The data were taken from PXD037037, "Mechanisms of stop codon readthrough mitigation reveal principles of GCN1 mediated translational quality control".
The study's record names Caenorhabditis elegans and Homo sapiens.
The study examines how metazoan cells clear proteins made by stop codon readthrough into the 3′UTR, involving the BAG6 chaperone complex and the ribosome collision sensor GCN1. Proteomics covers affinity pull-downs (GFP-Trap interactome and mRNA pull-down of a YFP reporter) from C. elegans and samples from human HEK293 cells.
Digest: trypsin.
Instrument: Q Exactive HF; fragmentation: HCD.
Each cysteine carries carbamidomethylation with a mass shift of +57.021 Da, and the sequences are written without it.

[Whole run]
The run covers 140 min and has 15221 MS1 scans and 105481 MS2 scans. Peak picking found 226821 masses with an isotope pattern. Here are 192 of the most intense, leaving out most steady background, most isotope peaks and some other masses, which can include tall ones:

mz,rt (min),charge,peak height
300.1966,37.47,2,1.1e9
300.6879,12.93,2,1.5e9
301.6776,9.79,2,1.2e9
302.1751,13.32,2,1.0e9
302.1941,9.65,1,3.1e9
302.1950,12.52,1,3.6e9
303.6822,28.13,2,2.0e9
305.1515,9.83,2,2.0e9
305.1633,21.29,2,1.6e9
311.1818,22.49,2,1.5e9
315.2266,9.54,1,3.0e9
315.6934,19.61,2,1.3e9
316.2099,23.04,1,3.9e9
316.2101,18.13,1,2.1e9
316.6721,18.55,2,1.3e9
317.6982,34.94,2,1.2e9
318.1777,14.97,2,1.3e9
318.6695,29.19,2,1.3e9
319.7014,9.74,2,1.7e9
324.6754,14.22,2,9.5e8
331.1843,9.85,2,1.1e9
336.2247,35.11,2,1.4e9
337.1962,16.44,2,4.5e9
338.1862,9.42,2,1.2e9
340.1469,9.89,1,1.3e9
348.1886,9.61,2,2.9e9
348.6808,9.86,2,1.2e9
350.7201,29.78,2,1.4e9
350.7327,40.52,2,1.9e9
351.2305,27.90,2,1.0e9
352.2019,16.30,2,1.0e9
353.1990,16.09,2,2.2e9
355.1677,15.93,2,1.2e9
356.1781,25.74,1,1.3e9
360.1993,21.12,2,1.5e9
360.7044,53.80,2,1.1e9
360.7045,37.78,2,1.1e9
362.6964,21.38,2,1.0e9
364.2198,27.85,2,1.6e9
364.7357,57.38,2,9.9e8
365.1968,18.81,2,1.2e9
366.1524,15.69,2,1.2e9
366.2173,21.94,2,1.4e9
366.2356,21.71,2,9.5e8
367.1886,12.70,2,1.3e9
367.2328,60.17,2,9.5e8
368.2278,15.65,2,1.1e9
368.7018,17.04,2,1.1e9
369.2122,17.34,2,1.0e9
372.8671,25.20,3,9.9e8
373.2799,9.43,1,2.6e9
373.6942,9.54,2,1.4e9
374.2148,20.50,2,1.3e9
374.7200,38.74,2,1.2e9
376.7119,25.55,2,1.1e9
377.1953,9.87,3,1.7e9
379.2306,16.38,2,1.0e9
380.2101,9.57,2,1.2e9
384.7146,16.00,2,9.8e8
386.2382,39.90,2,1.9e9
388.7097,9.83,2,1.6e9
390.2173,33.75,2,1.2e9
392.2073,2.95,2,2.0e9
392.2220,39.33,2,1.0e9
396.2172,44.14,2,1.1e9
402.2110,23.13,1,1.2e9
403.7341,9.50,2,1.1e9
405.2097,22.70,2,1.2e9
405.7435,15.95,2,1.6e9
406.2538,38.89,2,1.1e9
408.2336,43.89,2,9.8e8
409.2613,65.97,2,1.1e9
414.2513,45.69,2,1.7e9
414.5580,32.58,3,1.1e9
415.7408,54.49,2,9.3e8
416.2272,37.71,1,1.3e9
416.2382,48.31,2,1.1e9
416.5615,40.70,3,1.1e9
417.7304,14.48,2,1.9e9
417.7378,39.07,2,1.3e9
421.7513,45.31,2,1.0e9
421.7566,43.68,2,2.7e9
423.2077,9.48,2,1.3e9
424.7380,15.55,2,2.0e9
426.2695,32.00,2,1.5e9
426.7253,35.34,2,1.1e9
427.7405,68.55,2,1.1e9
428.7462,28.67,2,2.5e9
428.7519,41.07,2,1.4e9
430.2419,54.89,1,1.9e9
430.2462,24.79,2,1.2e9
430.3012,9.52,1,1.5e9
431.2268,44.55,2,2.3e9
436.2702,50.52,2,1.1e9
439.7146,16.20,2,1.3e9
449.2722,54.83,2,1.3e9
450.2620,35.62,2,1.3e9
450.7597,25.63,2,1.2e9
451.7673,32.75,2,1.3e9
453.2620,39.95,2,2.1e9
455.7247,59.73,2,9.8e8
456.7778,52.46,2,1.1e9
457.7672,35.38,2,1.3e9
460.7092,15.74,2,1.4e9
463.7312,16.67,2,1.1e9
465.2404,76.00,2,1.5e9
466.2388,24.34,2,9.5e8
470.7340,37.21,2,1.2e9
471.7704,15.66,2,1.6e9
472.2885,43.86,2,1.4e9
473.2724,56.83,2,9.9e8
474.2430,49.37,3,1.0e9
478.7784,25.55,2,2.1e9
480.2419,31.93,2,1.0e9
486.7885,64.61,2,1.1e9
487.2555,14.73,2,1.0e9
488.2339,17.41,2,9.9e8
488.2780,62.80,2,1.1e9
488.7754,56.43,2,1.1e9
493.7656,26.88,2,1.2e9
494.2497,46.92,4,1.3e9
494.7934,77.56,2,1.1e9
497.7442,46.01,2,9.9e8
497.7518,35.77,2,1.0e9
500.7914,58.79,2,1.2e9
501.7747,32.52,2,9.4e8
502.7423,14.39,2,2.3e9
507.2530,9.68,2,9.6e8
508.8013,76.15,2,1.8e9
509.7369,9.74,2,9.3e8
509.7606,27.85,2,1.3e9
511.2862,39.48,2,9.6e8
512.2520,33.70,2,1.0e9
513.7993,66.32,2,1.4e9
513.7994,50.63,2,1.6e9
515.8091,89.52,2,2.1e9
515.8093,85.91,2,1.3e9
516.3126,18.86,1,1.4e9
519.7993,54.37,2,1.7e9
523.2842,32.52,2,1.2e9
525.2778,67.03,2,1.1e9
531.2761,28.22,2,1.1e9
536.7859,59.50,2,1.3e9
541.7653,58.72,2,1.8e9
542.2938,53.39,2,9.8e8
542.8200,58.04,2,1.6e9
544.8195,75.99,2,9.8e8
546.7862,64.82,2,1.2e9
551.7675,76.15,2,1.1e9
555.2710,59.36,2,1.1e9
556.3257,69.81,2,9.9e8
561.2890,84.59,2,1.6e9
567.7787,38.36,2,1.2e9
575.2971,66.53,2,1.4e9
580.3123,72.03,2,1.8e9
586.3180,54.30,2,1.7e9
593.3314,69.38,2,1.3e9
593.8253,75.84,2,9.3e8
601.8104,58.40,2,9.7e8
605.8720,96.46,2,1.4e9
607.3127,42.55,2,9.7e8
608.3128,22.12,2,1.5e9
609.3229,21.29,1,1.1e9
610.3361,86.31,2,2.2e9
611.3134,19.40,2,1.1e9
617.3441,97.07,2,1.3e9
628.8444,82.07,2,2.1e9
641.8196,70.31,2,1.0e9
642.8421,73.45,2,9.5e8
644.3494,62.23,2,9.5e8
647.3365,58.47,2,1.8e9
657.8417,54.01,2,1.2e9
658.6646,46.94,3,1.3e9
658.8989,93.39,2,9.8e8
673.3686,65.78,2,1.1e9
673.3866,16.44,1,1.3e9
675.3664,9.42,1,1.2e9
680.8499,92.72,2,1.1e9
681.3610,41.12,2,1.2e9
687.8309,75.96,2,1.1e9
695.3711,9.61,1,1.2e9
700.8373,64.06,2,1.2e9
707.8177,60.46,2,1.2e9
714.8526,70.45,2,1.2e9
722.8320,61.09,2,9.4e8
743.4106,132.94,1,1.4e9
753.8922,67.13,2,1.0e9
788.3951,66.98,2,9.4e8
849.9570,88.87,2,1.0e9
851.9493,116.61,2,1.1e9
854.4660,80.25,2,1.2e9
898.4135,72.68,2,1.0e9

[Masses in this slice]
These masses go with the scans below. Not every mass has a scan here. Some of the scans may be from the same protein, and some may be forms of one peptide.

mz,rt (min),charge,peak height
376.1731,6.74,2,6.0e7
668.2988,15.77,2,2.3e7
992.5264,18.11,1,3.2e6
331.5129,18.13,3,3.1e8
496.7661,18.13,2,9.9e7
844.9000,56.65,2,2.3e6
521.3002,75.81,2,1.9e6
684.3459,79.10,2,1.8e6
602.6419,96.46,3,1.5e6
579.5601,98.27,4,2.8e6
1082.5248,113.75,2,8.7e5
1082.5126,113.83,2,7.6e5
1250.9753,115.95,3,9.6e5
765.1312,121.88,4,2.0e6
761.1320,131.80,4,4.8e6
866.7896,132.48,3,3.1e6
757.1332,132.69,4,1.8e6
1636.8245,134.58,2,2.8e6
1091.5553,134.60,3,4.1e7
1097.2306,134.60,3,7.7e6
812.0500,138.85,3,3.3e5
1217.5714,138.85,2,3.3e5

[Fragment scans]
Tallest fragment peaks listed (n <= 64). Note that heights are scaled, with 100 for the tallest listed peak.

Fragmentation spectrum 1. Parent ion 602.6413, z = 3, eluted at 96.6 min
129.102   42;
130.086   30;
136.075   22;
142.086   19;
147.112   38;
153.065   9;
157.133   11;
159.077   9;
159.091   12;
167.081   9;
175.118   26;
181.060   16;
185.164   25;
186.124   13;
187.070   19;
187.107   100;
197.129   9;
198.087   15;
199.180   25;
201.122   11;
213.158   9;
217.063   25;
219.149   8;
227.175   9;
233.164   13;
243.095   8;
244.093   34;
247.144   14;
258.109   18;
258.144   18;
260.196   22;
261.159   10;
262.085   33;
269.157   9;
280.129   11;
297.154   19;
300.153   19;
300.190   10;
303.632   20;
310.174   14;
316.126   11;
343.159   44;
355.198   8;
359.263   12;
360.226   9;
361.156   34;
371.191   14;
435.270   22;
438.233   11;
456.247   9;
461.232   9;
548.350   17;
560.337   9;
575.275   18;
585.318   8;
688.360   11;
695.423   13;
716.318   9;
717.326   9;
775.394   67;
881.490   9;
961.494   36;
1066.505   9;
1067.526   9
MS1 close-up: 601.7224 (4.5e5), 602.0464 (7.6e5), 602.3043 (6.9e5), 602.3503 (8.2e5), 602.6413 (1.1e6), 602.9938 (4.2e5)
Explained peaks: 147.112 y1 +K | 187.107 y3^2 +PE | 575.275 y5 +DS | 186.124 b2 +KG | 167.081 b3^2 +M[Oxidation] | 129.102 y1-H2O | 130.086 y1-NH3 | 258.144 y2-H2O | 355.198 y3-H2O
Sequences that fit:
1) KGM[Oxidation]LVKQSNVEDSPEK picked at isotope +1, 25%
2) none of these, 75%
Protein: SH3 and multiple ankyrin repeat domains protein 2 (SHANK2, Q9UPX8, Homo sapiens), if the peptide is right

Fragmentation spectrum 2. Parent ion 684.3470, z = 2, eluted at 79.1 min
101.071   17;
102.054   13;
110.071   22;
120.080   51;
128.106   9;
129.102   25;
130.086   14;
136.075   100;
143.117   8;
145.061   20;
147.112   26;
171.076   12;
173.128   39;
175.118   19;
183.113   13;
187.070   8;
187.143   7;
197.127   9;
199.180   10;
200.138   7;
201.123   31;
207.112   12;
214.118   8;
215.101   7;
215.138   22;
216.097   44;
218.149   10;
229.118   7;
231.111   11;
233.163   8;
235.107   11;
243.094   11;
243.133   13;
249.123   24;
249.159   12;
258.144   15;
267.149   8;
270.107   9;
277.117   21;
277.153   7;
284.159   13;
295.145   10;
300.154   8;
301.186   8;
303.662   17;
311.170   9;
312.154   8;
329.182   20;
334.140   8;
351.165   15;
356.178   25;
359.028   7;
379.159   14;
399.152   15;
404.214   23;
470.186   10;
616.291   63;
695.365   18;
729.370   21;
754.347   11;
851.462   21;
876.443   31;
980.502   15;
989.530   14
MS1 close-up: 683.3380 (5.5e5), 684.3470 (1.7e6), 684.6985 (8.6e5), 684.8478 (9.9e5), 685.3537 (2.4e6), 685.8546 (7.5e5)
Explained peaks: 147.112 y1 +K | 218.149 y2 +A | 404.214 y4 +GE | 616.291 y6 +PD | 729.370 y7 +L | 876.443 y8 +F | 989.530 y9 +L | 145.061 b2 +SG | 216.097 b3 +A | 379.159 b4 +Y | 129.102 y1-H2O | 130.086 y1-NH3 | 200.138 y2-H2O | 201.123 y2-NH3 | 329.182 y3-H2O | 351.165 a4 | 187.070 internal GE | 207.112 internal AY-CO | 235.107 internal AY | 249.159 internal YL-CO | 270.107 internal PDG | 277.153 internal YL | 399.152 internal PDGE | 470.186 internal PDGEA | 102.054 immonium E | 120.080 immonium F | 136.075 immonium Y
Sequences that fit:
1) SGAYLFLPDGEAK, 99%
Protein: Alpha-mannosidase 2x (MAN2A2, P49641, Homo sapiens)

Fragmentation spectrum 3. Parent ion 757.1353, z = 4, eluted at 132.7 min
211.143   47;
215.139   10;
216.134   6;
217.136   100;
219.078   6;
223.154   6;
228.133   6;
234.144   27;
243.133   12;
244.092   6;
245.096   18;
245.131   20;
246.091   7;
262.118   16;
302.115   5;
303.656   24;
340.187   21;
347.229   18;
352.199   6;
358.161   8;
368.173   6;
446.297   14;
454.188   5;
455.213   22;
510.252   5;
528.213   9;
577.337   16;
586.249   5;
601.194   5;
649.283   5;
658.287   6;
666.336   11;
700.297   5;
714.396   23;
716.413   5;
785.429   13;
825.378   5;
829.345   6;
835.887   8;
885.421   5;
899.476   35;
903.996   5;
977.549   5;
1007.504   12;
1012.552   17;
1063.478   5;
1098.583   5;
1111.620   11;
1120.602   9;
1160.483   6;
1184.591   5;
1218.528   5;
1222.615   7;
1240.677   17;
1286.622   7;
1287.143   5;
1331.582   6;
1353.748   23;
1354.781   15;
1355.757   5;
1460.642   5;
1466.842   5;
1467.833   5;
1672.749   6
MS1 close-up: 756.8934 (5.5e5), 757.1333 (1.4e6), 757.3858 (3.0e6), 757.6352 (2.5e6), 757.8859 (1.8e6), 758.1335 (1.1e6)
Explained peaks: 234.144 y2 +SK | 347.229 y3 +L | 446.297 y4 +V | 577.337 y5 +M | 714.396 y6 +H | 785.429 y7 +A | 899.476 y8 +N | 1012.552 y9 +I | 1111.620 y10 +V | 1240.677 y11 +E | 1353.748 y12 +L | 1466.842 y13 +I | 1098.583 y19^2 | 245.131 b2 +IM | 1672.749 b14 | 1007.504 b17^2 +LEV | 216.134 y2-H2O | 215.139 y4-NH3^2 | 217.136 a2 | 211.143 internal PL | 228.133 internal IN | 243.133 internal LE | 244.092 internal NE | 246.091 internal MN | 340.187 internal PLE | 352.199 internal THI | 358.161 internal LED | 368.173 internal HMV | 454.188 internal NAHM | 455.213 internal PLED | 700.297 internal PLEDMN | 1467.833 y13 13C
Sequences that fit:
1) IMPLEDMNEFTTHILEVINAHMVLSK, 99%
Protein: Replication protein A 32 kDa subunit (RPA2, P15927, Homo sapiens)

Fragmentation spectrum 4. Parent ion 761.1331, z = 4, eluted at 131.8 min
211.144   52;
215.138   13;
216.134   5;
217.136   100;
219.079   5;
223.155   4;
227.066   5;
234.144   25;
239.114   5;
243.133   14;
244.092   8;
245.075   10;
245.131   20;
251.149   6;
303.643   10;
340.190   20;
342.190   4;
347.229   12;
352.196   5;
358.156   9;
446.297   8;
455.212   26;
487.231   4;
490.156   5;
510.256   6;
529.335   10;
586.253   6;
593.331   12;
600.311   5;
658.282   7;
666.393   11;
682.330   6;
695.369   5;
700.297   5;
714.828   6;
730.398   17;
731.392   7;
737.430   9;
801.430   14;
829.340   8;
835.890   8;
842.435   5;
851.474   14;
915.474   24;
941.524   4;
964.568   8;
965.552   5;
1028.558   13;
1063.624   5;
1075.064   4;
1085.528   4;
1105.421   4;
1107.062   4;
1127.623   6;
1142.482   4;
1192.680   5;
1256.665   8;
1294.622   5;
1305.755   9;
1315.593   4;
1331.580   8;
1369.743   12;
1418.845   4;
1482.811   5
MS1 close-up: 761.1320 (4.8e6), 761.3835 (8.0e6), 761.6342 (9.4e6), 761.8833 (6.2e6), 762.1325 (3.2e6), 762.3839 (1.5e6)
Compared with scan 3, this peptide measures about 15.99 Da heavier. Shared peaks include that scan's b2, y2, y3 and y4. Moved by the same mass: scan 3's y5 to 593.331, y6 to 730.398, y7 to 801.430, y8 to 915.474, y9 to 1028.558.
Explained peaks: 234.144 y2 +SK | 347.229 y3 +L | 446.297 y4 +V | 593.331 y5 +M[Oxidation] | 730.398 y6 +H | 801.430 y7 +A | 915.474 y8 +N | 1028.558 y9 +I | 1127.623 y10 +V | 1256.665 y11 +E | 1369.743 y12 +L | 1482.811 y13 +I | 245.131 b2 +IM | 342.190 b3 +P | 216.134 y2-H2O | 215.138 y4-NH3^2 | 529.335 y5-CH4SO | 666.393 y6-CH4SO | 737.430 y7-CH4SO | 851.474 y8-CH4SO | 1063.624 y10-CH4SO | 1305.755 y12-CH4SO | 1418.845 y13-CH4SO | 217.136 a2 | 211.144 internal PL | 223.155 internal HI-CO | 227.066 internal ED-H2O | 239.114 internal TH | 243.133 internal LE | 244.092 internal NE | 245.075 internal ED | 251.149 internal HI | 352.196 internal THI | 455.212 internal PLED | 487.231 internal FTTH | 490.156 internal EDMN | 586.253 internal PLEDM | 700.297 internal PLEDMN
Sequences that fit:
1) IMPLEDMNEFTTHILEVINAHM[Oxidation]VLSK, 99%
Protein: Replication protein A 32 kDa subunit (RPA2, P15927, Homo sapiens)

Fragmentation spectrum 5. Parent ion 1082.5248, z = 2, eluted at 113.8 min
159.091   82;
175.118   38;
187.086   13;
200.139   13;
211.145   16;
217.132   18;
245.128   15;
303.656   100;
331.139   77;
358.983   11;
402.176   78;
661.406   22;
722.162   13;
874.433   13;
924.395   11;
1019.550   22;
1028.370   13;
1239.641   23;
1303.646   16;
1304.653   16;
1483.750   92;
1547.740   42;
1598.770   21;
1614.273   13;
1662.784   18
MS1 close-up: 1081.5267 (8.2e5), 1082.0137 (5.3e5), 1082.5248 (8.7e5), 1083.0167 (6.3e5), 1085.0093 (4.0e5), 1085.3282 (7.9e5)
Explained peaks: 175.118 y1 +R | 661.406 y5 | 1303.646 y11 | 1547.740 y13 +PF | 1662.784 y14 +D | 331.139 b3 +SGW | 402.176 b4 +A | 1019.550 y9-CH4SO | 1239.641 y11-CH4SO | 1483.750 y13-CH4SO | 1598.770 y14-CH4SO | 217.132 internal PF-CO | 245.128 internal PF | 159.091 immonium W | 1304.653 y11 13C
Sequences that fit:
1) SGWAVDPFGYSSTM[Oxidation]PYLLR picked at isotope +1, 90%
Protein: Alpha-mannosidase 2x (MAN2A2, P49641, Homo sapiens)

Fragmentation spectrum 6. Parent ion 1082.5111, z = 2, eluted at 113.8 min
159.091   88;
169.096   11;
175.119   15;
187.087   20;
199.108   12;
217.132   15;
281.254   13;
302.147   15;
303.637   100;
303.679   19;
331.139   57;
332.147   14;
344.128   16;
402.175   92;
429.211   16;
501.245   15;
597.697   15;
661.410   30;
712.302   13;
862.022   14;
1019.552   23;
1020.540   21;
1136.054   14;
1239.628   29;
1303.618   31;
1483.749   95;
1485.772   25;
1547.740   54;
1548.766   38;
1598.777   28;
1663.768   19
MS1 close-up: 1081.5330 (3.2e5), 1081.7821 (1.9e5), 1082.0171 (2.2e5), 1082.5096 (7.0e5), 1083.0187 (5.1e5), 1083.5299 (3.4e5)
Explained peaks: 175.119 y1 +R | 661.410 y5 | 1303.618 y11 | 1547.740 y13 +PF | 331.139 b3 +SGW | 402.175 b4 +A | 501.245 b5 +V | 1019.552 y9-CH4SO | 1239.628 y11-CH4SO | 1483.749 y13-CH4SO | 1598.777 y14-CH4SO | 302.147 internal PFG | 159.091 immonium W
Sequences that fit:
1) SGWAVDPFGYSSTM[Oxidation]PYLLR picked at isotope +1, 90%
Protein: Alpha-mannosidase 2x (MAN2A2, P49641, Homo sapiens)

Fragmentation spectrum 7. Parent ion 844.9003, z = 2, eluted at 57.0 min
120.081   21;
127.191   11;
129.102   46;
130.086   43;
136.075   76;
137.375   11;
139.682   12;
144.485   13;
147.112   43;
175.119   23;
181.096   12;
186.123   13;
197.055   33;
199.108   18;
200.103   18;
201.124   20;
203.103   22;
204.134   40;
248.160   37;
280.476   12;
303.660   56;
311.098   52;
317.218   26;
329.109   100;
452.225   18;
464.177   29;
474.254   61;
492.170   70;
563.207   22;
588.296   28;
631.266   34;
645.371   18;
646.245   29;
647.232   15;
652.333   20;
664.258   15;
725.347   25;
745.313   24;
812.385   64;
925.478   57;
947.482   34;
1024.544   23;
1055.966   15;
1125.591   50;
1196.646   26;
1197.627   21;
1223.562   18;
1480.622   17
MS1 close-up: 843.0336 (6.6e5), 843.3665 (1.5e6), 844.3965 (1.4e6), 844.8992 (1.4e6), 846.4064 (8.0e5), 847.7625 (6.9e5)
Explained peaks: none made
Sequences that fit: no confident match

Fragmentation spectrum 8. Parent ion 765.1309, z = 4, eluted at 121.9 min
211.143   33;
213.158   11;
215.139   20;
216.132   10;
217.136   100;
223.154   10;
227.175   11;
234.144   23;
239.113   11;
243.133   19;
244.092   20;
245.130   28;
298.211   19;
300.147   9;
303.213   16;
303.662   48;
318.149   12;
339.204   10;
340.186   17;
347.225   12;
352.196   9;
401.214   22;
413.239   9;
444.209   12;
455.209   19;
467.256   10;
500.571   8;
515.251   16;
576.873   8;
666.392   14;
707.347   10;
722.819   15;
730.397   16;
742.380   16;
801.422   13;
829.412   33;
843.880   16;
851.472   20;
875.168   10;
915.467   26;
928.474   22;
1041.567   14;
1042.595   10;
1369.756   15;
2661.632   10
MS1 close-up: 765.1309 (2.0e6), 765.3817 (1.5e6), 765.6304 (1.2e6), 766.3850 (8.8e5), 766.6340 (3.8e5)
Against scan 4, the neutral mass is about 15.99 Da heavier. Recurring here: that scan's b2, y2, y3, y6, y7, y8 and y12.
Explained peaks: 234.144 y2 +SK | 347.225 y3 +L | 730.397 y6 +HM[Oxidation]V | 801.422 y7 +A | 401.214 y7^2 | 915.467 y8 +N | 1369.756 y12 | 245.130 b2 +IM | 216.132 y2-H2O | 215.139 y4-NH3^2 | 666.392 y6-CH4SO | 851.472 y8-CH4SO | 217.136 a2 | 340.186 internal PLE | 352.196 internal THI | 455.209 internal PLED
Sequences that fit:
1) IMPLEDM[Oxidation]NEFTTHILEVINAHM[Oxidation]VLSK, 85%
2) none of these, 15%
Protein: Replication protein A 32 kDa subunit (RPA2, P15927, Homo sapiens)

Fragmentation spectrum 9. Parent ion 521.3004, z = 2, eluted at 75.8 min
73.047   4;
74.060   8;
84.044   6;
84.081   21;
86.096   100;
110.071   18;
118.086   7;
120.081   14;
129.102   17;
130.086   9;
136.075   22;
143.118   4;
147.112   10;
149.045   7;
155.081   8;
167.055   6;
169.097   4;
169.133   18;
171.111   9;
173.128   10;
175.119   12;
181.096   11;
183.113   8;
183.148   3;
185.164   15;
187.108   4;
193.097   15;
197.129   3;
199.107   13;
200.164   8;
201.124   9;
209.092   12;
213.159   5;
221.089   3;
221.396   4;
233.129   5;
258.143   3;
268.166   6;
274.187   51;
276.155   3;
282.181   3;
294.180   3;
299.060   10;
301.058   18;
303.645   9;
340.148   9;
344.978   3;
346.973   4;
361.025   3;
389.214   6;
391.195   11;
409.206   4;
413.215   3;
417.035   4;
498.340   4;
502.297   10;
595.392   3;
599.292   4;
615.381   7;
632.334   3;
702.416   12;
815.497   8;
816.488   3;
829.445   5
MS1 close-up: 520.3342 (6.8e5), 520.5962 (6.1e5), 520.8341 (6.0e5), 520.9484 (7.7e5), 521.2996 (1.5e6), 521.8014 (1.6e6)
Explained peaks: 175.119 y1 +R | 274.187 y2 +V | 389.214 y3 +N[Deamidated] | 502.297 y4 +I | 615.381 y5 +L | 702.416 y6 +S | 815.497 y7 +L | 209.092 b2-H2O | 409.206 b4-H2O | 199.107 a2 | 84.044 immonium E-H2O | 86.096 immonium L/I
Sequences that fit:
1) EPLSLIN[Deamidated]VR, 99%
Protein: Serine/threonine-protein phosphatase PGAM5, mitochondrial (PGAM5, Q96HS1, Homo sapiens)

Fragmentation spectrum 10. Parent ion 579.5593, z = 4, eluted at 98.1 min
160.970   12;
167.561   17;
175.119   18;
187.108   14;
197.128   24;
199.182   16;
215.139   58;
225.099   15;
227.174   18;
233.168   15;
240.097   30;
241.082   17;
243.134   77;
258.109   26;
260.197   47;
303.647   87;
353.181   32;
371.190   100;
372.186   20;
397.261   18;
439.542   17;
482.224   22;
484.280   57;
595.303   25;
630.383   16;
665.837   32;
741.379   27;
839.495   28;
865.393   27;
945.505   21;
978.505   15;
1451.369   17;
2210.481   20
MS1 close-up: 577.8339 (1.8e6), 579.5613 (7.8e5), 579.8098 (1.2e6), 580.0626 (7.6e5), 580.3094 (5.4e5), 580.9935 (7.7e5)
Explained peaks: 260.197 y2 +IK | 397.261 y3 +H | 839.495 y7 | 243.134 b2 +IE | 371.190 b3 +Q | 484.280 b4 +L | 741.379 b6 +EQ | 665.837 y11-H2O^2 | 353.181 b3-H2O | 595.303 b5-H2O | 215.139 a2 | 199.182 internal LL-CO | 225.099 internal SH | 227.174 internal LL | 240.097 internal EQ-H2O | 258.109 internal EQ
Sequences that fit:
1) IEQLEQLLEENHEIISHIK, 90%
Protein: Alpha-mannosidase 2x (MAN2A2, P49641, Homo sapiens)

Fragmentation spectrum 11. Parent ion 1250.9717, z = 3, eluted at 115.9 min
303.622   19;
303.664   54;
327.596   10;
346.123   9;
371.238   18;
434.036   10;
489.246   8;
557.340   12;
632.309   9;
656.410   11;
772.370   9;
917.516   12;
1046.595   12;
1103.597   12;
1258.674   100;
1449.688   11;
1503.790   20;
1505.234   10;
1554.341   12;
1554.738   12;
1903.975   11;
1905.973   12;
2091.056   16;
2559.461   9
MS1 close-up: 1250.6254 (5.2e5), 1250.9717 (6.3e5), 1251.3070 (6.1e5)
Explained peaks: 371.238 y3 +PVR | 557.340 y5 +SV | 656.410 y6 +V | 1046.595 y9 +VYQ | 1258.674 y11 +PD | 1903.975 y18 | 1503.790 y28^2 | 2091.056 b20 | 346.123 internal SEE
Sequences that fit:
1) VLSEEGQPLAVQISAHWSSATEAVPDVYQVSVPVR picked at isotope +2, 45%
2) VLSEEGQ[Deamidated]PLAVQISAHWSSATEAVPDVYQVSVPVR picked at isotope +1, 15%
3) none of these, 40%
Protein: Alpha-mannosidase 2x (MAN2A2, P49641, Homo sapiens), if the peptide is right

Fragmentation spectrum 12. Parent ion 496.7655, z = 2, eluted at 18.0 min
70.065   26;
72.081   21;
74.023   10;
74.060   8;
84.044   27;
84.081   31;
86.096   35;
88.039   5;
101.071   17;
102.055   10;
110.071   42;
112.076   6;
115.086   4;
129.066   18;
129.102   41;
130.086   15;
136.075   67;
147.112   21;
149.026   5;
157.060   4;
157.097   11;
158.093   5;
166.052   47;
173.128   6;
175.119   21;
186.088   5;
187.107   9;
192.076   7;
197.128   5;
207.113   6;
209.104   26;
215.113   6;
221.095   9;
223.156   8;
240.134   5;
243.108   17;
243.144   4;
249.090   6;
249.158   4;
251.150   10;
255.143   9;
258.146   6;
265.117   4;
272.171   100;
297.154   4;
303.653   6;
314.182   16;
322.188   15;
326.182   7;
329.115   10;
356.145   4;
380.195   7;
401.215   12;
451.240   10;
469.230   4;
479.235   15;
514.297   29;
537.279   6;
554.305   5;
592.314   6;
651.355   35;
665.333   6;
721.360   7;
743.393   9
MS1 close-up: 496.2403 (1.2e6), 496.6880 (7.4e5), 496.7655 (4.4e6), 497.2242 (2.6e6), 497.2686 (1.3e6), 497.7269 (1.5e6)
Explained peaks: 175.119 y1 +R | 272.171 y2 +P | 401.215 y3 +E | 514.297 y4 +I | 651.355 y5 +H | 326.182 y5^2 | 129.066 b2 +AG | 186.088 b3 +G | 243.108 b4 +G | 479.235 b6 +VH | 592.314 b7 +I | 721.360 b8 +E | 255.143 y2-NH3 | 101.071 a2 | 158.093 a3 | 215.113 a4 | 451.240 a6 | 129.102 internal GV-CO | 157.097 internal GV | 223.156 internal HI-CO | 251.150 internal HI | 380.195 internal HIE | 70.065 immonium P | 72.081 immonium V | 84.044 immonium E-H2O | 86.096 immonium L/I | 102.055 immonium E | 110.071 immonium H
Sequences that fit:
1) AGGGVHIEPR, 99%
Protein: NADH dehydrogenase [ubiquinone] 1 beta subcomplex subunit 2, mitochondrial (NDUFB2, O95178, Homo sapiens)

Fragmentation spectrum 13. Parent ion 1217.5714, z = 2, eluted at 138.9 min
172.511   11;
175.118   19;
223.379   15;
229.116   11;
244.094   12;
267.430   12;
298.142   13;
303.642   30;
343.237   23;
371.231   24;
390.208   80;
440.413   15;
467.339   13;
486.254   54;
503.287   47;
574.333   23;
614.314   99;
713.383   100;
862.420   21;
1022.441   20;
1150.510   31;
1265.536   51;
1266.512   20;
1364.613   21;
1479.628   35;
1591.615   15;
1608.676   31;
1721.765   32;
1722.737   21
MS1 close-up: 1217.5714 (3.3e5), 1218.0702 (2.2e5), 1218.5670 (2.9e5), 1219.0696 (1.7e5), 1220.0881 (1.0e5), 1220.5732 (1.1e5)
Explained peaks: 175.118 y1 +R | 390.208 y3 +SQ | 503.287 y4 +L | 574.333 y5 +A | 862.420 y7 +CQ | 1022.441 y8 +C | 1150.510 y9 +Q | 1265.536 y10 +D | 1364.613 y11 +V | 1479.628 y12 +D | 1608.676 y13 +E | 1721.765 y14 +L | 371.231 b3 +[Formyl]-KTL | 486.254 b4 +D | 614.314 b5 +Q | 713.383 b6 +V | 343.237 a3 | 229.116 internal LD | 244.094 internal DQ
Sequences that fit:
1) [Formyl]-KTLDQVLEDVDQCCQALSQR, 90%
Protein: Metaxin-2 (MTX2, O75431, Homo sapiens)

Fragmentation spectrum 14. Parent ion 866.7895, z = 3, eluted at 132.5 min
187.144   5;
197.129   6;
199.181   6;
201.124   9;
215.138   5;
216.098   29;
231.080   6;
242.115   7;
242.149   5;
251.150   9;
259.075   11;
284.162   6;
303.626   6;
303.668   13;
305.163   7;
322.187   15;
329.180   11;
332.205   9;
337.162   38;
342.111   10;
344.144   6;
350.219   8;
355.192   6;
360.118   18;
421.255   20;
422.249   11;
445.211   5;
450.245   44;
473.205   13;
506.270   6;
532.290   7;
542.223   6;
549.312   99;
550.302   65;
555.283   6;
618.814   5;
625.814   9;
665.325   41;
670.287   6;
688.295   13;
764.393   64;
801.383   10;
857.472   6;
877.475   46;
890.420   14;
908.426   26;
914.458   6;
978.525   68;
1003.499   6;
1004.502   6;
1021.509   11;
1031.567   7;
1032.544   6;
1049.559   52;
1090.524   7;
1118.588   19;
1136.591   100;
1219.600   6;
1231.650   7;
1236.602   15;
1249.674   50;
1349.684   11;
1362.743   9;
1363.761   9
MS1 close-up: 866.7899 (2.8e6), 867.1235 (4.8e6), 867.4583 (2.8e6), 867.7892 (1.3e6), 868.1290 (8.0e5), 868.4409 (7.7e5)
Explained peaks: none made
Sequences that fit: no peptide assigned

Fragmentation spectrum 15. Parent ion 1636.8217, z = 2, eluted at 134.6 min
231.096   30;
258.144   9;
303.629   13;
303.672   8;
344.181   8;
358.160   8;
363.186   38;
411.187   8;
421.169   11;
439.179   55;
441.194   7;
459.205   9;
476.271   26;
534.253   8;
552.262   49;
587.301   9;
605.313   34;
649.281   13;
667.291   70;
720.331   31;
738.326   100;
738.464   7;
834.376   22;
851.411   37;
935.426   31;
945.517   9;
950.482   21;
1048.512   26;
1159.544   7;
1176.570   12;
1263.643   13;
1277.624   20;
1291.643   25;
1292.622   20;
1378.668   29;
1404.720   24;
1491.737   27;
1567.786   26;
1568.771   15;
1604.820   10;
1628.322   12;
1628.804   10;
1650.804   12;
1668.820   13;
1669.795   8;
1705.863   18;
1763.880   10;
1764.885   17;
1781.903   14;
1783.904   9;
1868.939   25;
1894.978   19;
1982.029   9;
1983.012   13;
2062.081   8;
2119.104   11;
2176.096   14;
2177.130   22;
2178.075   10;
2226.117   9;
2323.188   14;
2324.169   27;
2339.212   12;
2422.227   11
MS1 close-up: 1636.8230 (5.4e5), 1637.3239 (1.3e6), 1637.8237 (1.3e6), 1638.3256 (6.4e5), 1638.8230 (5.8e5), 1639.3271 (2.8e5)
Explained peaks: 363.186 y3 +SEK | 476.271 y4 +L | 605.313 y5 +E | 720.331 y6 +D | 834.376 y7 +N | 935.426 y8 +T | 1048.512 y9 +L | 1176.570 y10 +Q | 1277.624 y11 +T | 1378.668 y12 +T | 1491.737 y13 +L | 1604.820 y14 +I | 1705.863 y15 +T | 1868.939 y16 +Y | 1982.029 y17 +L | 2119.104 y18 +H | 2176.096 y19 +G | 2323.188 y20 +F | 2422.227 y21 +V | 439.179 b4 | 552.262 b5 +L | 667.291 b6 +D | 738.326 b7 +A | 851.411 b8 +L | 950.482 b9 +V | 1291.643 b12 +FGH | 1404.720 b13 +L | 1567.786 b14 +Y | 1668.820 b15 +T | 1781.903 b16 +I | 1894.978 b17 +L | 258.144 y2-H2O | 587.301 y5-H2O | 1159.544 y10-NH3 | 421.169 b4-H2O | 534.253 b5-H2O | 649.281 b6-H2O | 1650.804 b15-H2O | 1763.880 b16-H2O | 1764.885 b16-NH3 | 411.187 a4 | 1628.322 parent-NH3^2 | 231.096 internal TE | 344.181 internal TEL | 358.160 internal ELD | 459.205 internal TELD
Sequences that fit:
1) [Gln->pyro-Glu]-QPTELDALVFGHLYTILTTQLTNDELSEK, 99%
Protein: Metaxin-2 (MTX2, O75431, Homo sapiens)

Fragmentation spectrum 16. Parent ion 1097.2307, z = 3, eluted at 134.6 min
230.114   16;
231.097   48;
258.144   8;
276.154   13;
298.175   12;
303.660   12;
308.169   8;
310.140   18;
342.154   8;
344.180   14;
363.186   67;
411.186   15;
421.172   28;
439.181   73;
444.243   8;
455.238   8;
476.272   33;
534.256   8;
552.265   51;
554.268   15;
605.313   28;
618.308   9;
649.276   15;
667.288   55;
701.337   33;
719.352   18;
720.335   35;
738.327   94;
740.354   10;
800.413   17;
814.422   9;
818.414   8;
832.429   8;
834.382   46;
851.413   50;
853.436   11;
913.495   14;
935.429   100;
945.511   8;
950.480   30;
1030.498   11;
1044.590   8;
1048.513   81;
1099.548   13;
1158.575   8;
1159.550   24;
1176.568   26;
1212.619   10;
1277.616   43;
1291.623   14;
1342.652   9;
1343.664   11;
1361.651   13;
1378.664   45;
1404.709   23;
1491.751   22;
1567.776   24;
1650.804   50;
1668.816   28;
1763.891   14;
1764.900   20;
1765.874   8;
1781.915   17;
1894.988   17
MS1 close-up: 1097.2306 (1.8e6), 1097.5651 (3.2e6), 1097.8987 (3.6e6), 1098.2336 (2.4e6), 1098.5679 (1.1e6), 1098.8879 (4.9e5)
Compared with scan 15, the neutral mass is about 17.04 Da heavier. Recurring here: scan 15's y6, y7, y8, y9, y10, y11, y12 and y13.
Explained peaks: 276.154 y2 +EK | 363.186 y3 +S | 476.272 y4 +L | 605.313 y5 +E | 720.335 y6 +D | 834.382 y7 +N | 935.429 y8 +T | 1048.513 y9 +L | 1176.568 y10 +Q | 1277.616 y11 +T | 1378.664 y12 +T | 1491.751 y13 +L | 853.436 y15^2 +TI | 258.144 y2-H2O | 1030.498 y9-H2O | 1159.550 y10-NH3 | 1361.651 y12-NH3 | 310.140 b3-NH3 | 439.181 b4-NH3 | 552.265 b5-NH3 | 667.288 b6-NH3 | 738.327 b7-NH3 | 851.413 b8-NH3 | 950.480 b9-NH3 | 1291.623 b12-NH3 | 1404.709 b13-NH3 | 1567.776 b14-NH3 | 1668.816 b15-NH3 | 1781.915 b16-NH3 | 1894.988 b17-NH3 | 230.114 internal TQ | 231.097 internal TE | 308.169 internal GHL | 342.154 internal FGH | 344.180 internal TEL | 444.243 internal LTTQ | 455.238 internal FGHL
Sequences that fit:
1) QPTELDALVFGHLYTILTTQLTNDELSEK, 90%
Protein: Metaxin-2 (MTX2, O75431, Homo sapiens)

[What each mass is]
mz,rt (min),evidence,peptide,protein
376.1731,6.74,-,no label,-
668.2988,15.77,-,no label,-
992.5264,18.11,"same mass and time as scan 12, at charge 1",AGGGVHIEPR,NDUFB2
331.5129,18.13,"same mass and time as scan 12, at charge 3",AGGGVHIEPR,NDUFB2
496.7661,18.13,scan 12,AGGGVHIEPR,NDUFB2
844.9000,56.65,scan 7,no label,-
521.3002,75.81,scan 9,EPLSLIN[Deamidated]VR,PGAM5
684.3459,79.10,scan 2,SGAYLFLPDGEAK,MAN2A2
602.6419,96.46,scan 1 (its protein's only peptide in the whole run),KGM[Oxidation]LVKQSNVEDSPEK picked at isotope +1 (only a guess),"SHANK2, if the peptide is right (rests on one peptide)"
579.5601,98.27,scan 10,IEQLEQLLEENHEIISHIK,MAN2A2
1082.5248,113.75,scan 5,SGWAVDPFGYSSTM[Oxidation]PYLLR picked at isotope +1,MAN2A2
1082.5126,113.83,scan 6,SGWAVDPFGYSSTM[Oxidation]PYLLR picked at isotope +1,MAN2A2
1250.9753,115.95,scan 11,VLSEEGQPLAVQISAHWSSATEAVPDVYQVSVPVR picked at isotope +2 (only a guess),"MAN2A2, if the peptide is right"
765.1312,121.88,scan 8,IMPLEDM[Oxidation]NEFTTHILEVINAHM[Oxidation]VLSK,RPA2
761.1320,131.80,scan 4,IMPLEDMNEFTTHILEVINAHM[Oxidation]VLSK,RPA2
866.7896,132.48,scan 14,no label,-
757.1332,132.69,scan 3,IMPLEDMNEFTTHILEVINAHMVLSK,RPA2
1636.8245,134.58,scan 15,[Gln->pyro-Glu]-QPTELDALVFGHLYTILTTQLTNDELSEK,MTX2
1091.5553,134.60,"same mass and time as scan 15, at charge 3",[Gln->pyro-Glu]-QPTELDALVFGHLYTILTTQLTNDELSEK,MTX2
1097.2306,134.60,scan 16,QPTELDALVFGHLYTILTTQLTNDELSEK,MTX2
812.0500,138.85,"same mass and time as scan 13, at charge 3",[Formyl]-KTLDQVLEDVDQCCQALSQR,MTX2
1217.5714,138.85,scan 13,[Formyl]-KTLDQVLEDVDQCCQALSQR,MTX2

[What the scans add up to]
- Scans 2, 5, 6 and 10: 3 peptides of Alpha-mannosidase 2x (MAN2A2, P49641, Homo sapiens). These scans cover residues 54-72, 284-302 and 811-823 of its 1150 residues. Scan 11 may belong here too.
- Scans 13, 15 and 16: 2 peptides of Metaxin-2 (MTX2, O75431, Homo sapiens). These scans cover residues 177-196 and 207-235 of its 263 residues.